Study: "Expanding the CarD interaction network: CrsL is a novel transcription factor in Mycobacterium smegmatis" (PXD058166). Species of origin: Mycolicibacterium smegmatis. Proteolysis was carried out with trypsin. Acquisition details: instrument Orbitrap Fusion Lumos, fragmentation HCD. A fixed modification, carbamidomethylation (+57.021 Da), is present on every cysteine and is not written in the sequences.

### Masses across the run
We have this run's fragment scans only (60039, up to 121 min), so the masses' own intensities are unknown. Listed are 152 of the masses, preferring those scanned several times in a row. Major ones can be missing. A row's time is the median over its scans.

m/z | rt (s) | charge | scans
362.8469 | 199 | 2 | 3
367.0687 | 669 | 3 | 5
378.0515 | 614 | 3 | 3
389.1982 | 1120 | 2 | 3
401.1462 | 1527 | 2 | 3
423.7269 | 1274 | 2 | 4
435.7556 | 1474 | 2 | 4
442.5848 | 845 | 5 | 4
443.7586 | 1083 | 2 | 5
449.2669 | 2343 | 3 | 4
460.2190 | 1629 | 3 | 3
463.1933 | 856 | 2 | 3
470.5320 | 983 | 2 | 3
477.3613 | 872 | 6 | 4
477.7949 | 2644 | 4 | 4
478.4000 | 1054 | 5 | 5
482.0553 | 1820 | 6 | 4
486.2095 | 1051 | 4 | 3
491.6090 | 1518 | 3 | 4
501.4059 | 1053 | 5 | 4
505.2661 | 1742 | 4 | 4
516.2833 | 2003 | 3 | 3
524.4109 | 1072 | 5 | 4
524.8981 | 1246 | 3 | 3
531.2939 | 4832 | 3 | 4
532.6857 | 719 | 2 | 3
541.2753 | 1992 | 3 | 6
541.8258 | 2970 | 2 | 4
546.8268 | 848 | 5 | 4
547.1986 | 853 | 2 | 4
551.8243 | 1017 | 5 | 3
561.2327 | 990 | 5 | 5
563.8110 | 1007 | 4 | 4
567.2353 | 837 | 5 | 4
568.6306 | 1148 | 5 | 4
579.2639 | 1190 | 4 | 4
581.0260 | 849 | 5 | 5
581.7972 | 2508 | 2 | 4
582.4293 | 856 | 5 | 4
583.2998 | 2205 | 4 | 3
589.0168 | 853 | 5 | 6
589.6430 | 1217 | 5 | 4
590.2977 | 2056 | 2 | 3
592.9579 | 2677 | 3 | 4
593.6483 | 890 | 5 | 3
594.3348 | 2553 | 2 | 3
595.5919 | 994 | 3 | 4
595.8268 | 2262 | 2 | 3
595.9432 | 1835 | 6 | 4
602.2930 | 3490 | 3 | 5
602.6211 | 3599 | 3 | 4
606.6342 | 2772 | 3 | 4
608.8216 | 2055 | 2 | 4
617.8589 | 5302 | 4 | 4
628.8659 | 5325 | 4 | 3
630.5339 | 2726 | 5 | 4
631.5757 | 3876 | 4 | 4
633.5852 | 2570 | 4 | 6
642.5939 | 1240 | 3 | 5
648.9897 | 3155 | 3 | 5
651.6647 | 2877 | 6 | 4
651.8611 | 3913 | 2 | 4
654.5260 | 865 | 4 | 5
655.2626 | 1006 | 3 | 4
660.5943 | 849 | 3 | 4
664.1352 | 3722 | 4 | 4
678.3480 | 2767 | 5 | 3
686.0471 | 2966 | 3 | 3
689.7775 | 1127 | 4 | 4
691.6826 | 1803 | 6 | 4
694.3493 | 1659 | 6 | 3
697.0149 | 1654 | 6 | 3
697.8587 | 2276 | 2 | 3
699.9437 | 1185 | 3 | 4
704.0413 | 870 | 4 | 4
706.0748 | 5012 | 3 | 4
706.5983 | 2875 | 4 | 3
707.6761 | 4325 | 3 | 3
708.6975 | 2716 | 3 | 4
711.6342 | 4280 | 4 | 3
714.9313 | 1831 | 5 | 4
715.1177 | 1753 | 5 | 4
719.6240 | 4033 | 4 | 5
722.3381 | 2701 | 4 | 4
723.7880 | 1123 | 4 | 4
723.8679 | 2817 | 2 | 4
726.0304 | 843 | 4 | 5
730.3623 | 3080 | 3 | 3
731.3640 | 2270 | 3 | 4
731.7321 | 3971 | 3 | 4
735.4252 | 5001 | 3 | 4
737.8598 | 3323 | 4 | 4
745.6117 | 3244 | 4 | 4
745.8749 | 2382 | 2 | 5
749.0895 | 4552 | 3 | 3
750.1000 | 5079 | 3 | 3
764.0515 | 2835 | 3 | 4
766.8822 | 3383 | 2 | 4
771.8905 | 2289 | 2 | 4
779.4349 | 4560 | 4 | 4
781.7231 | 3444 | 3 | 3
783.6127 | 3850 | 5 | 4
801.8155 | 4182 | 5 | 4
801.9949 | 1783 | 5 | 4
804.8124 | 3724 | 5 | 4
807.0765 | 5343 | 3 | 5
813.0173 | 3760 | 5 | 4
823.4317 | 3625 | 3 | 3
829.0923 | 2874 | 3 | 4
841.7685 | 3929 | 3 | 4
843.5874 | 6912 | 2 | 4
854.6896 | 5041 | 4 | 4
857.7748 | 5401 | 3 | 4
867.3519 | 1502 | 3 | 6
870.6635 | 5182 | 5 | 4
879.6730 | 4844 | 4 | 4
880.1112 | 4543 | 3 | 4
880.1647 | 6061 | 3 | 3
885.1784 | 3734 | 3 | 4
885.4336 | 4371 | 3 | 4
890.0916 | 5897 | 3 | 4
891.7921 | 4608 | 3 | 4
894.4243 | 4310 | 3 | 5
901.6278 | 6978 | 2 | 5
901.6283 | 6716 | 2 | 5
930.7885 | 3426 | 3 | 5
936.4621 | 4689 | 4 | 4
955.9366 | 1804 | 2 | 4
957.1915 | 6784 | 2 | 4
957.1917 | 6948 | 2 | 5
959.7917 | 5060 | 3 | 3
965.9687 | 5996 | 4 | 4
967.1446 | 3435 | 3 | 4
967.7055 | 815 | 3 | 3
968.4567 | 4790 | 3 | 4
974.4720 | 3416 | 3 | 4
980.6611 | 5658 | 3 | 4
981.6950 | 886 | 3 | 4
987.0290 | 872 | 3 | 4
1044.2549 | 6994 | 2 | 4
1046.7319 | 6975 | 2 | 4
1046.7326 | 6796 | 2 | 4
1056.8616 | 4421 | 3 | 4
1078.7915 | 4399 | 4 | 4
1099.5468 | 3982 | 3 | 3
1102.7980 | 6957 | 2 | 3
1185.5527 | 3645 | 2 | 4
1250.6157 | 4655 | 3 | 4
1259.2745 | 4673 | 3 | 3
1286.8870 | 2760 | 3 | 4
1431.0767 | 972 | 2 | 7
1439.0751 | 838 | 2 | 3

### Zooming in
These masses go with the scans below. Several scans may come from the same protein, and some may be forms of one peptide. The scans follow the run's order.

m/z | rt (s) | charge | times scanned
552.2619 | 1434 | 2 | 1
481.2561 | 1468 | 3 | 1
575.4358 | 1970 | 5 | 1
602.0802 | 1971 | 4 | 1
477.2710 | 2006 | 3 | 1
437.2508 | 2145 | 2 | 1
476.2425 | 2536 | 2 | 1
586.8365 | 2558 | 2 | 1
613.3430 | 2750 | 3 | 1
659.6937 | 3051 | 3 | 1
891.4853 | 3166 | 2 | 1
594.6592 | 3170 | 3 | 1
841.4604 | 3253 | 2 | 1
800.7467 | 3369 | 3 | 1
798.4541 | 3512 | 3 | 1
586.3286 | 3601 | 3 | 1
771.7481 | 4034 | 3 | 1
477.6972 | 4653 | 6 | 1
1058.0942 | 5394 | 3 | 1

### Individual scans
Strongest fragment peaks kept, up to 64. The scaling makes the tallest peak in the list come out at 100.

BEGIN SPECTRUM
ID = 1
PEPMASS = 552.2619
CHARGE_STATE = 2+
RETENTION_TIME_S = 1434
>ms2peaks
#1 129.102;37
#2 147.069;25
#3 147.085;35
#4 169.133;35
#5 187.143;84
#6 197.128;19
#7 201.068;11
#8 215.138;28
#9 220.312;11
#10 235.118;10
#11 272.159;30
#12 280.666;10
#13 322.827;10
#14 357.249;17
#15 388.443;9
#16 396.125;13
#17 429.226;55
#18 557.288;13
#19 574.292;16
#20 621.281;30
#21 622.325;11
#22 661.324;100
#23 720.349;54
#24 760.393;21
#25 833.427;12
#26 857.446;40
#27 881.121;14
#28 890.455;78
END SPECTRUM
Putative peptide: MDPVSGDNLR, highly likely
Source protein: DUF1707 domain-containing protein (MSMEG_5843, A0R4I3)
Fragment ions:
574.292,y5
661.324,y6 +S
760.393,y7 +V
857.446,y8 +P
429.226,y8++

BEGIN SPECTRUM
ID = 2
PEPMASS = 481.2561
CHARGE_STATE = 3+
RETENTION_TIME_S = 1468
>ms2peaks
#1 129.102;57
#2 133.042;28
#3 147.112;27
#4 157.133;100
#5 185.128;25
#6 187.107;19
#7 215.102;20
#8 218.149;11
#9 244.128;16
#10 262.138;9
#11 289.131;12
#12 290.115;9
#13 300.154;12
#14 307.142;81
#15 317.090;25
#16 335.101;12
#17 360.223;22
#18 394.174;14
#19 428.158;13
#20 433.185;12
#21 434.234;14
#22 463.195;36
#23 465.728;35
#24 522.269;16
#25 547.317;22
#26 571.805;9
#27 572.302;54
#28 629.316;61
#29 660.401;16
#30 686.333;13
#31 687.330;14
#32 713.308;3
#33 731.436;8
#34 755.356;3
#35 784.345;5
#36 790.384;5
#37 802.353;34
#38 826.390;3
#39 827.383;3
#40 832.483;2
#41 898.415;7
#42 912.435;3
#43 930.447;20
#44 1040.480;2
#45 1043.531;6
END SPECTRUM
Putative peptide: ALDVIKDDPDAAAK, almost certain
Source protein: Extracellular solute-binding protein, family protein 3 (MSMEG_0114, A0QNP2)
Fragment ions:
147.112,y1 +K
218.149,y2 +A
360.223,y4 +AA
572.302,y6 +PD
687.330,y7 +D
802.353,y8 +D
930.447,y9 +K
465.728,y9++
1043.531,y10 +I
522.269,y10++
571.805,y11++ +V
629.316,y12++ +D
185.128,b2 +AL
300.154,b3 +D
129.102,y1-H2O
784.345,y8-H2O
912.435,y9-H2O
157.133,a2
187.107,internal-DV-CO
215.102,internal-DV
244.128,internal-KD

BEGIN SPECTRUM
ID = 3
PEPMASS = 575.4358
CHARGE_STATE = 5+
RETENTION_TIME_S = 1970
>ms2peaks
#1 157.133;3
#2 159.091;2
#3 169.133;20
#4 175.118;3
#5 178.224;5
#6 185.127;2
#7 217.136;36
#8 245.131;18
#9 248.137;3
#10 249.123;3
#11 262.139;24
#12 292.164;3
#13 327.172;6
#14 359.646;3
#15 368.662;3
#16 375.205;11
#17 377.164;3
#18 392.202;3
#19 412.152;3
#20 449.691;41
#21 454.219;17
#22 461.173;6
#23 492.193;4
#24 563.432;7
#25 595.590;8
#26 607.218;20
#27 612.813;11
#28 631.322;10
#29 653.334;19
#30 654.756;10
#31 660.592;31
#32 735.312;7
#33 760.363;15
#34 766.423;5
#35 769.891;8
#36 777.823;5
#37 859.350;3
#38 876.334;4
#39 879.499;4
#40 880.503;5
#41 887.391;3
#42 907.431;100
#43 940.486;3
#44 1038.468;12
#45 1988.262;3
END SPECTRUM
Putative peptide: unknown
Several fragments fit a peptide of similar m/z: LMFEQQPMK [z=2] - b2 245.131, y3 375.205, b3 392.202, y5 631.322, y6 760.363, y7 907.431, y8 1038.468

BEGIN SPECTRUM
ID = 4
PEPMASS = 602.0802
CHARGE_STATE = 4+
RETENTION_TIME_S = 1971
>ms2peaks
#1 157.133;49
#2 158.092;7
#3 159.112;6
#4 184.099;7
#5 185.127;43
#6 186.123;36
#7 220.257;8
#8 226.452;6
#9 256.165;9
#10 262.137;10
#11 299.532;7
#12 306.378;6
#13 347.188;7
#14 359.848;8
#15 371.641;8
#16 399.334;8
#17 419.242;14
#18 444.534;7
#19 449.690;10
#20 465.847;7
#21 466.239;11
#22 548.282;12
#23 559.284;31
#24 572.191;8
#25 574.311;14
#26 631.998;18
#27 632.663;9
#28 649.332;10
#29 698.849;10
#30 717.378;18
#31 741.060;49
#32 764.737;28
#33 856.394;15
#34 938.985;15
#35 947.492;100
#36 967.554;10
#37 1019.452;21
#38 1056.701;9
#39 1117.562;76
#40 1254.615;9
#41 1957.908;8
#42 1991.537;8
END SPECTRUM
Putative peptide: LAAAGKPTISVAAHPGLSNTELMR, highly likely
Source protein: Short chain dehydrogenase (MSMEG_0863, A0QQS8)
Fragment ions:
419.242,y3 +LMR
548.282,y4 +E
649.332,y5 +T
1117.562,y10
559.284,y10++
1254.615,y11 +H
698.849,y13++ +AA
466.239,y13+++
947.492,y18++
631.998,y18+++
717.378,y21+++ +AGK
741.060,y22+++ +A
764.737,y23+++ +A
185.127,b2 +LA
256.165,b3 +A
158.092,y1-NH3
938.985,y18-NH3++
157.133,a2
186.123,internal-GK

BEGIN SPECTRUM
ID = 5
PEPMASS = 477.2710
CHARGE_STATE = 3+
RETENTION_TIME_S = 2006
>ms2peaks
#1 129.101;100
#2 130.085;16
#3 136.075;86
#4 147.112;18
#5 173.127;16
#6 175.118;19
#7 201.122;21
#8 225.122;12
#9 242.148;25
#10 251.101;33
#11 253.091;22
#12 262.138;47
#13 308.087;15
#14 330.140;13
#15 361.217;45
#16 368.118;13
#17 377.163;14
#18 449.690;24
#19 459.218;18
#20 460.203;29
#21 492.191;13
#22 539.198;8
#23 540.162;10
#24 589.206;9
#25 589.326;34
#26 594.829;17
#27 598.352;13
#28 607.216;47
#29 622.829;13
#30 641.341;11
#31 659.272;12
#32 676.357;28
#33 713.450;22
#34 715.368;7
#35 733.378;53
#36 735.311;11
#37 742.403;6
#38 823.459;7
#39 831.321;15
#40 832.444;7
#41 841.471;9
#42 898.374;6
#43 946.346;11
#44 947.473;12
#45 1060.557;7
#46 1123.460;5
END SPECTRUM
Putative peptide: LQKLDVGSLDSVR, almost certain
Source protein: Short chain dehydrogenase (MSMEG_0863, A0QQS8)
Fragment ions:
175.118,y1 +R
361.217,y3 +SV
589.326,y5 +LD
676.357,y6 +S
733.378,y7 +G
832.444,y8 +V
947.473,y9 +D
1060.557,y10 +L
594.829,y11++ +K
242.148,b2 +LQ
598.352,b5 +KLD
841.471,b8 +VGS
459.218,y4-NH3
715.368,y7-H2O
225.122,b2-NH3
823.459,b8-H2O

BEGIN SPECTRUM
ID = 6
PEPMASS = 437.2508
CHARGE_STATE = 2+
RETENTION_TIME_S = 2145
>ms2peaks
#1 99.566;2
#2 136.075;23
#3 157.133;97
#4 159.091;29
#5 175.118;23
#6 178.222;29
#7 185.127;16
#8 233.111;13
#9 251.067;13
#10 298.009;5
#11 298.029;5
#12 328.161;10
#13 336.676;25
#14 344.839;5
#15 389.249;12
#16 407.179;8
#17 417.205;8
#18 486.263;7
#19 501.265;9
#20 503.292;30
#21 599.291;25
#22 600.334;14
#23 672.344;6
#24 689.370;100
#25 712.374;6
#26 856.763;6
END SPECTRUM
Putative peptide: AIWNTIR, more likely than not
Source protein: Alpha-ketoglutarate permease (kgtP, I7FF08), if the peptide is right
Fragment ions:
175.118,y1 +R
389.249,y3 +TI
503.292,y4 +N
689.370,y5 +W
185.127,b2 +AI
486.263,y4-NH3
672.344,y5-NH3
336.676,y5-NH3++
157.133,a2
159.091,imm(W)

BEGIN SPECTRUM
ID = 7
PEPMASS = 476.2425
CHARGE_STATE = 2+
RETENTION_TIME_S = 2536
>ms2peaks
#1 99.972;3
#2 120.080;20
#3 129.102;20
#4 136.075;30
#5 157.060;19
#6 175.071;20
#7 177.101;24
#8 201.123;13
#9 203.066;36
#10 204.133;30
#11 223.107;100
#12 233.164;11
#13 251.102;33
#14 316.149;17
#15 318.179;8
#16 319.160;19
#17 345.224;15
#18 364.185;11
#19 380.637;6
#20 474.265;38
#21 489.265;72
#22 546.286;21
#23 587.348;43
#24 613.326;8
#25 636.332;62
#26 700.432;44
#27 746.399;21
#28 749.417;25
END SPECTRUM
Putative peptide: SDLFGLDGK, almost certain
Source protein: Rhamnolipids biosynthesis 3-oxoacyl-[acyl-carrier-protein] reductase (MSMEG_0121, A0QNP9)
Fragment ions:
204.133,y2 +GK
319.160,y3 +D
489.265,y5 +GL
636.332,y6 +F
749.417,y7 +L
203.066,b2 +SD
316.149,b3 +L
129.102,y1-H2O
175.071,a2
318.179,internal-LFG
120.080,imm(F)

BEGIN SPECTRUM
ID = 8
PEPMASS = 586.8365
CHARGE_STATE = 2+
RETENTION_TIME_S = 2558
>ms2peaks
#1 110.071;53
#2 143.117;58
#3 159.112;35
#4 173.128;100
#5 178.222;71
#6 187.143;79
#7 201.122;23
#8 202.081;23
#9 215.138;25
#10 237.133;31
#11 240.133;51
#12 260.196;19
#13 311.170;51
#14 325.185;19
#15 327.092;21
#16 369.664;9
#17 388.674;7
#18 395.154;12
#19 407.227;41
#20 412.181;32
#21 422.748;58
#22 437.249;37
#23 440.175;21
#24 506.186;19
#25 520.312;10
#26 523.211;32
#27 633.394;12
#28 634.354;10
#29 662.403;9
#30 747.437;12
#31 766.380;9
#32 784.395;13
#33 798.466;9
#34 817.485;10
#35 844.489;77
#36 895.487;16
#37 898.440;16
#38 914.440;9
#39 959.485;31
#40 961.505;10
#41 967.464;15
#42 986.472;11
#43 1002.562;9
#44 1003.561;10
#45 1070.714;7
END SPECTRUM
Putative peptide: GLSAPLNIPYK, almost certain
Source protein: Extracellular solute-binding protein, family protein 3 (MSMEG_0114, A0QNP2)
Fragment ions:
407.227,y3 +PYK
520.312,y4 +I
634.354,y5 +N
747.437,y6 +L
844.489,y7 +P
422.748,y7++
1002.562,y9 +SA
240.133,b3-H2O
311.170,b4-H2O
143.117,a2
325.185,internal-PLN
1003.561,y9 iso1

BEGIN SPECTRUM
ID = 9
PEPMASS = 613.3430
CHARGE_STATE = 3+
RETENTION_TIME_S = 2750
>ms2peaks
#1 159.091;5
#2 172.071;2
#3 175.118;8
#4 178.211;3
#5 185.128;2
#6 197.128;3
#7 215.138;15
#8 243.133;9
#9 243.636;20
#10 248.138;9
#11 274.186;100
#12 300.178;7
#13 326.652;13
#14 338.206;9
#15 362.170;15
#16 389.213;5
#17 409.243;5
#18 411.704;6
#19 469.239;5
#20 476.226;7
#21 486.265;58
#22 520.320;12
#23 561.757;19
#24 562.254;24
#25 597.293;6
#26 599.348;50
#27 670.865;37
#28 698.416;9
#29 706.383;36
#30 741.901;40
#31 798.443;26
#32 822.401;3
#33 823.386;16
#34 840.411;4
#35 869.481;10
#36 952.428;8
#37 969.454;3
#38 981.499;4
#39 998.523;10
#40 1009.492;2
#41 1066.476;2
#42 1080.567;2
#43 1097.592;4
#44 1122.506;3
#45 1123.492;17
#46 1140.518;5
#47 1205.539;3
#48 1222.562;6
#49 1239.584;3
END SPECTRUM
Putative peptide: ELLAAGEDAVGSALPLRR, highly likely
Source protein: Rhamnolipids biosynthesis 3-oxoacyl-[acyl-carrier-protein] reductase (MSMEG_0121, A0QNP9)
Fragment ions:
175.118,y1 +R
520.320,y10++
670.865,y13++ +GED
706.383,y14++ +A
741.901,y15++ +A
798.443,y16++ +L
243.133,b2 +EL
338.206,b3-H2O
409.243,b4-H2O
215.138,a2
Probable second peptide in the scan: QFWAHAVENGVLPDVR [z=3] - y2 274.186, y3 389.213, y4 486.265, y5 599.348, y6 698.416, b7 840.411, y8 869.481, b8 969.454, y9 998.523, y10 1097.592, b10 1140.518, b11 1239.584

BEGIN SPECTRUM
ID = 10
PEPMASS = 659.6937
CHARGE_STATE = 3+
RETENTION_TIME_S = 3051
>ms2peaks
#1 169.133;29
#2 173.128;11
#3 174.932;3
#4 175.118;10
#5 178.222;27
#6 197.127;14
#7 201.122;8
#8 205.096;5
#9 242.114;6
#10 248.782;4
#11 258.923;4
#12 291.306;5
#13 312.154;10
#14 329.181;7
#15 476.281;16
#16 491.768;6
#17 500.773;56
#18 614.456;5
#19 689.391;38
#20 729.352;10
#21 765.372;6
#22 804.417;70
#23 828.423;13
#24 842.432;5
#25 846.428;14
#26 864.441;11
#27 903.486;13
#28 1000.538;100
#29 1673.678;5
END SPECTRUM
Putative peptide: ASTYITGAVIPVDGGVSTIR, highly likely
Source protein: Rhamnolipids biosynthesis 3-oxoacyl-[acyl-carrier-protein] reductase (MSMEG_0121, A0QNP9)
Fragment ions:
175.118,y1 +R
476.281,y4 +STI
689.391,y7 +GGV
804.417,y8 +D
903.486,y9 +V
1000.538,y10 +P
500.773,y10++
765.372,b8
864.441,b9 +V
491.768,y10-H2O++
242.114,b3-H2O
846.428,b9-H2O
169.133,internal-PV-CO
197.127,internal-PV
312.154,internal-PVD
329.181,internal-TGAV

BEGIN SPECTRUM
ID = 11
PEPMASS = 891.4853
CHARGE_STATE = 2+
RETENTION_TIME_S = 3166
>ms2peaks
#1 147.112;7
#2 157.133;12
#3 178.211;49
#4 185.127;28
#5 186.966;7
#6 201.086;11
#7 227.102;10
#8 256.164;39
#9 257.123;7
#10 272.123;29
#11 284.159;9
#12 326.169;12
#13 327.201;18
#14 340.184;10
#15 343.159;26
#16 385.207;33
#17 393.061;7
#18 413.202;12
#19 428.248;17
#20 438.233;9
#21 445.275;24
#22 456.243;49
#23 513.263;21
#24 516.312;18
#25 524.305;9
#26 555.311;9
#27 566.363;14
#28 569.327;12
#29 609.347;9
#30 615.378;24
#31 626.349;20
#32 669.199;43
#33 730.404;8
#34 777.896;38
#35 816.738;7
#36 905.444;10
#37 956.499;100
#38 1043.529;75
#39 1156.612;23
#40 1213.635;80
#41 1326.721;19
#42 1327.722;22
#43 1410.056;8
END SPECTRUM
Putative peptide: AIAAEIGLSPEDVAGQLK, almost certain
Source protein: Extracellular solute-binding protein, family protein 3 (MSMEG_0114, A0QNP2)
Fragment ions:
147.112,y1 +K
445.275,y4 +GQL
516.312,y5 +A
615.378,y6 +V
730.404,y7 +D
956.499,y9 +PE
1043.529,y10 +S
1156.612,y11 +L
1213.635,y12 +G
1326.721,y13 +I
185.127,b2 +AI
256.164,b3 +A
327.201,b4 +A
456.243,b5 +E
569.327,b6 +I
626.349,b7 +G
428.248,y4-NH3
513.263,y10-H2O++
438.233,b5-H2O
157.133,a2
201.086,internal-AE
227.102,internal-PE
257.123,internal-AGQ
272.123,internal-AAE
343.159,internal-DVAG
385.207,internal-IAAE
1327.722,y13 iso1

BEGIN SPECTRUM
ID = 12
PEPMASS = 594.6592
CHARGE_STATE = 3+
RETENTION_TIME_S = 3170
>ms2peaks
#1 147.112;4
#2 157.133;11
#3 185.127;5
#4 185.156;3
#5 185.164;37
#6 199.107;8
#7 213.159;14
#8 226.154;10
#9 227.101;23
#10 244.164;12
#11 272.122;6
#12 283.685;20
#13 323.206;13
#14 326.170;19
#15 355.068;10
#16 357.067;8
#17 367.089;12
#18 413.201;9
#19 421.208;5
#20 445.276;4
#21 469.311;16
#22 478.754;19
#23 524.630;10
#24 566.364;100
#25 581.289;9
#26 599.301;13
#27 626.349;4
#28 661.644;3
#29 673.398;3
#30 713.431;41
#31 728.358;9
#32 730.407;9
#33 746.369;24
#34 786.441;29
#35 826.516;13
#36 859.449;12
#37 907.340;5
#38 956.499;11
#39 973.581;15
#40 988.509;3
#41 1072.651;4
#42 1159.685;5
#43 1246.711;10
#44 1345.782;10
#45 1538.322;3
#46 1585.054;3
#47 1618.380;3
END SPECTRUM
Same neutral mass as scan 11, at another charge and at about the same time. The peaks in common include that scan's b2, b7, y1, y4, y7 and y9.
Putative peptide: AIAAEIGLSPEDVAGQLK, highly likely
Source protein: Extracellular solute-binding protein, family protein 3 (MSMEG_0114, A0QNP2)
Fragment ions:
147.112,y1 +K
445.276,y4 +GQL
730.407,y7 +DVA
859.449,y8 +E
956.499,y9 +P
478.754,y9++
185.127,b2 +AI
626.349,b7
157.133,a2

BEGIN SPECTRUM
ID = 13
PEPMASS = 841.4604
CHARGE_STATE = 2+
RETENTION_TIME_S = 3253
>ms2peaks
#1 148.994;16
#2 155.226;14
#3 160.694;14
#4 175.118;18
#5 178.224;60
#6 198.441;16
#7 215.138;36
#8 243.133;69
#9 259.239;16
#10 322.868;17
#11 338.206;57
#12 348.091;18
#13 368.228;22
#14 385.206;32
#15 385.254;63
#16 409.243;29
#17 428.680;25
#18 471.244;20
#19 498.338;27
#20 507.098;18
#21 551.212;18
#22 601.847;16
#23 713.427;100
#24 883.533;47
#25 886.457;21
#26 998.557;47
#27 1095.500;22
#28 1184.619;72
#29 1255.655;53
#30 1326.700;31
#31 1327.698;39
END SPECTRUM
Putative peptide: ELLAAGEDAVGSALPLR, almost certain
Source protein: Rhamnolipids biosynthesis 3-oxoacyl-[acyl-carrier-protein] reductase (MSMEG_0121, A0QNP9)
Fragment ions:
175.118,y1 +R
385.254,y3 +PL
498.338,y4 +L
713.427,y7 +GSA
883.533,y9 +AV
998.557,y10 +D
1184.619,y12 +GE
1255.655,y13 +A
1326.700,y14 +A
243.133,b2 +EL
368.228,y3-NH3
338.206,b3-H2O
409.243,b4-H2O
215.138,a2
1327.698,y14 iso1

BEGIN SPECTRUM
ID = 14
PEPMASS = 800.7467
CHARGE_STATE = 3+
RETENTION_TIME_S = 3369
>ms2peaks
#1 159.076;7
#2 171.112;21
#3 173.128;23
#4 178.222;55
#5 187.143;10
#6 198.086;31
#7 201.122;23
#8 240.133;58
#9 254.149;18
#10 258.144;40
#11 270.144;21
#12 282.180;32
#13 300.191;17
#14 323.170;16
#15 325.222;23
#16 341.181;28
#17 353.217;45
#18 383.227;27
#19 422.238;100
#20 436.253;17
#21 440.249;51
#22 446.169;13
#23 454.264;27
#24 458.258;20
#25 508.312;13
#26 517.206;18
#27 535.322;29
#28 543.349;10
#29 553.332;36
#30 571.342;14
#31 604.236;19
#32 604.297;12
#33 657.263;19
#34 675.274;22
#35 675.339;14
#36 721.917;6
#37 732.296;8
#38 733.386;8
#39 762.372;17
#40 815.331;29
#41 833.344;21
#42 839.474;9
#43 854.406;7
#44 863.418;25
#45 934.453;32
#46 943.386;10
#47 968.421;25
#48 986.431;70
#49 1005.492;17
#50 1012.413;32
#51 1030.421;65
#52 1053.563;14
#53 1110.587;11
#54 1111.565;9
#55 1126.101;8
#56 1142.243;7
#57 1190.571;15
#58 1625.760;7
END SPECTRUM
Putative peptide: GIRDGLGGIVDGVGQAATSAADSVGR as its M+1 isotope, highly likely
Source protein: Peptidase, M48 family protein (MSMEG_3476, A0QXZ2)
Fragment ions:
604.297,y6
675.339,y7 +A
762.372,y8 +S
863.418,y9 +T
934.453,y10 +A
1005.492,y11 +A
1190.571,y13 +GQ
171.112,b2 +GI
839.474,b9
1053.563,b11 +VD
1110.587,b12 +G
733.386,b16++

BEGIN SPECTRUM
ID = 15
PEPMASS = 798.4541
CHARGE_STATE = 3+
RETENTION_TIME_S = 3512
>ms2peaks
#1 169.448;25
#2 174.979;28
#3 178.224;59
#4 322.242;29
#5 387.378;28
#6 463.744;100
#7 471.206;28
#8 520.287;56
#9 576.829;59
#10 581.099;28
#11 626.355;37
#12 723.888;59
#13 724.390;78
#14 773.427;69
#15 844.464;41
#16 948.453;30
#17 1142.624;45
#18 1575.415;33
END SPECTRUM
Putative peptide: HLAGELAPHILVNAIAPGLFPSR, highly likely
Source protein: Rhamnolipids biosynthesis 3-oxoacyl-[acyl-carrier-protein] reductase (MSMEG_0121, A0QNP9)
Fragment ions:
773.427,y7
844.464,y8 +A
1142.624,y11 +NAI
463.744,b9++
520.287,b10++ +I
576.829,b11++ +L
626.355,b12++ +V

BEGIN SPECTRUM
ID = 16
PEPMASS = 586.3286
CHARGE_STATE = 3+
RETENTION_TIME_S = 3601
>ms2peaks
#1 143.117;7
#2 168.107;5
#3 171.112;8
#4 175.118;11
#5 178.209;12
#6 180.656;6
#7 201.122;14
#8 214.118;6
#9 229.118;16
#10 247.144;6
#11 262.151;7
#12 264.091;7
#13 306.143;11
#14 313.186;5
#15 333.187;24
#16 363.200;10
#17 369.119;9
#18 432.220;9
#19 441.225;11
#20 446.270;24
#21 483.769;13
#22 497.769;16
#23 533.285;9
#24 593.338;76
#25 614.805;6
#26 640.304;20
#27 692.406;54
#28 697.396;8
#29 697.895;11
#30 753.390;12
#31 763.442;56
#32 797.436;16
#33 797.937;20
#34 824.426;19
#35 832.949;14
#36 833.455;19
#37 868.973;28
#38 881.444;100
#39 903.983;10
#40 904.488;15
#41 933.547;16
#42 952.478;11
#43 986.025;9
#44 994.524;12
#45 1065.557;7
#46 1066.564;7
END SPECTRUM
Putative peptide: VGRPDDIAGIAVFLASR, almost certain
Source protein: Rhamnolipids biosynthesis 3-oxoacyl-[acyl-carrier-protein] reductase (MSMEG_0121, A0QNP9)
Fragment ions:
175.118,y1 +R
262.151,y2 +S
333.187,y3 +A
446.270,y4 +L
593.338,y5 +F
692.406,y6 +V
763.442,y7 +A
933.547,y9 +GI
640.304,b6
753.390,b7 +I
824.426,b8 +A
881.444,b9 +G
441.225,b9++
994.524,b10 +I
497.769,b10++
1065.557,b11 +A
533.285,b11++
432.220,b9-H2O++
143.117,internal-GI-CO
171.112,internal-GI
201.122,internal-DI-CO
229.118,internal-DI
247.144,internal-VF
313.186,internal-AGIA
1066.564,b11 iso1

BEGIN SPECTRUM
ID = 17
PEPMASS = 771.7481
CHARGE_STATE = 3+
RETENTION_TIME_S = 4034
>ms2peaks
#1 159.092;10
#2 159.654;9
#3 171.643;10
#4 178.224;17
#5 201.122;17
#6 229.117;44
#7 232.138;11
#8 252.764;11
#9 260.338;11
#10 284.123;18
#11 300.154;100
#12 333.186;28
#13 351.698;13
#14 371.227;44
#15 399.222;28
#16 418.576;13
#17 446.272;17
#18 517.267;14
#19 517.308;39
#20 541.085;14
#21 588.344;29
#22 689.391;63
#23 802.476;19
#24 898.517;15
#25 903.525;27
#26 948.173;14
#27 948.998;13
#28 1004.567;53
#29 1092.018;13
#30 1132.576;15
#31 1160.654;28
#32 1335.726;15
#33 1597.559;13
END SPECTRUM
Putative peptide: VEAVPADLGTAEGVTTLTAAITGR, almost certain
Source protein: Rhamnolipids biosynthesis 3-oxoacyl-[acyl-carrier-protein] reductase (MSMEG_0121, A0QNP9)
Fragment ions:
232.138,y2 +GR
333.186,y3 +T
446.272,y4 +I
517.308,y5 +A
588.344,y6 +A
689.391,y7 +T
802.476,y8 +L
903.525,y9 +T
1004.567,y10 +T
1160.654,y12 +GV
229.117,b2 +VE
300.154,b3 +A
399.222,b4 +V
948.998,y20-H2O++
201.122,a2
371.227,a4
284.123,internal-PAD

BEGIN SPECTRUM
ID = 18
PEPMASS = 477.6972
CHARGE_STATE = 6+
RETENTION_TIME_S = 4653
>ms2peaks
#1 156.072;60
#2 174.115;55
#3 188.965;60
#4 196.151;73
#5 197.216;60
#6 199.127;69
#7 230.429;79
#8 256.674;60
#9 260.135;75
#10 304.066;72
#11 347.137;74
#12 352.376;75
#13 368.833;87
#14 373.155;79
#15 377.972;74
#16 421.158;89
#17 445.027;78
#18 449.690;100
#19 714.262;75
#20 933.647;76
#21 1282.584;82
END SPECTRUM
Putative peptide: no reliable match

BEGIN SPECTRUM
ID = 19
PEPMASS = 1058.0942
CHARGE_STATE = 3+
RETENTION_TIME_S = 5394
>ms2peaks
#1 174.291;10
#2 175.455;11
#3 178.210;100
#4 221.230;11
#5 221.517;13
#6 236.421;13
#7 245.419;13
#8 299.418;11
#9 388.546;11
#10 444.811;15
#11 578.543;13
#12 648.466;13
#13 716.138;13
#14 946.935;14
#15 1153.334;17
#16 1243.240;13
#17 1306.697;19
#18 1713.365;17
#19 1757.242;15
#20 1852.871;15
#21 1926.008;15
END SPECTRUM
Putative peptide: none found

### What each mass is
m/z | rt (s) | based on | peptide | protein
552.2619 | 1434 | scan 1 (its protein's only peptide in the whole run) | MDPVSGDNLR | DUF1707 domain-containing protein (A0R4I3) (rests on one peptide)
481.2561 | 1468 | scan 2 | ALDVIKDDPDAAAK | Extracellular solute-binding protein, family protein 3 (A0QNP2)
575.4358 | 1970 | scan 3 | unknown | -
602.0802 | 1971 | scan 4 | LAAAGKPTISVAAHPGLSNTELMR | Short chain dehydrogenase (A0QQS8)
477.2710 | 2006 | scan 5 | LQKLDVGSLDSVR | Short chain dehydrogenase (A0QQS8)
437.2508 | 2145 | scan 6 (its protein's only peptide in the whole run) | AIWNTIR (uncertain) | kgtP, if the peptide is right (rests on one peptide)
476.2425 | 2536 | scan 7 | SDLFGLDGK | Rhamnolipids biosynthesis 3-oxoacyl-[acyl-carrier-protein] reductase (A0QNP9)
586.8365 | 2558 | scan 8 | GLSAPLNIPYK | Extracellular solute-binding protein, family protein 3 (A0QNP2)
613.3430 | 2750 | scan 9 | ELLAAGEDAVGSALPLRR | Rhamnolipids biosynthesis 3-oxoacyl-[acyl-carrier-protein] reductase (A0QNP9)
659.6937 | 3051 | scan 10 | ASTYITGAVIPVDGGVSTIR | Rhamnolipids biosynthesis 3-oxoacyl-[acyl-carrier-protein] reductase (A0QNP9)
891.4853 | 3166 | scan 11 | AIAAEIGLSPEDVAGQLK | Extracellular solute-binding protein, family protein 3 (A0QNP2)
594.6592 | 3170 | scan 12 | AIAAEIGLSPEDVAGQLK | Extracellular solute-binding protein, family protein 3 (A0QNP2)
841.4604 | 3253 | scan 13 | ELLAAGEDAVGSALPLR | Rhamnolipids biosynthesis 3-oxoacyl-[acyl-carrier-protein] reductase (A0QNP9)
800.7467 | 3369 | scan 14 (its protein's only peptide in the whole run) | GIRDGLGGIVDGVGQAATSAADSVGR as its M+1 isotope | Peptidase, M48 family protein (A0QXZ2) (rests on one peptide)
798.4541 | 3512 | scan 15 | HLAGELAPHILVNAIAPGLFPSR | Rhamnolipids biosynthesis 3-oxoacyl-[acyl-carrier-protein] reductase (A0QNP9)
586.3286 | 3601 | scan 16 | VGRPDDIAGIAVFLASR | Rhamnolipids biosynthesis 3-oxoacyl-[acyl-carrier-protein] reductase (A0QNP9)
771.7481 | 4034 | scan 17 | VEAVPADLGTAEGVTTLTAAITGR | Rhamnolipids biosynthesis 3-oxoacyl-[acyl-carrier-protein] reductase (A0QNP9)
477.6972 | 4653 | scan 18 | unknown | -
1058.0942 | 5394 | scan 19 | unknown | -

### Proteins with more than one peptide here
- Scans 2, 8, 11 and 12: 3 peptides of Extracellular solute-binding protein, family protein 3 (MSMEG_0114, A0QNP2). These scans cover residues 96-106 and 245-276 of its 342 residues.
- Scans 4 and 5: 2 peptides of Short chain dehydrogenase (MSMEG_0863, A0QQS8). These scans cover residues 72-84 and 197-220 of its 307 residues.
- Scans 7, 9, 10, 13, 15, 16 and 17: 7 peptides of Rhamnolipids biosynthesis 3-oxoacyl-[acyl-carrier-protein] reductase (MSMEG_0121, A0QNP9). These scans cover residues 2-10, 59-82, 177-199 and 203-257 of its 257 residues.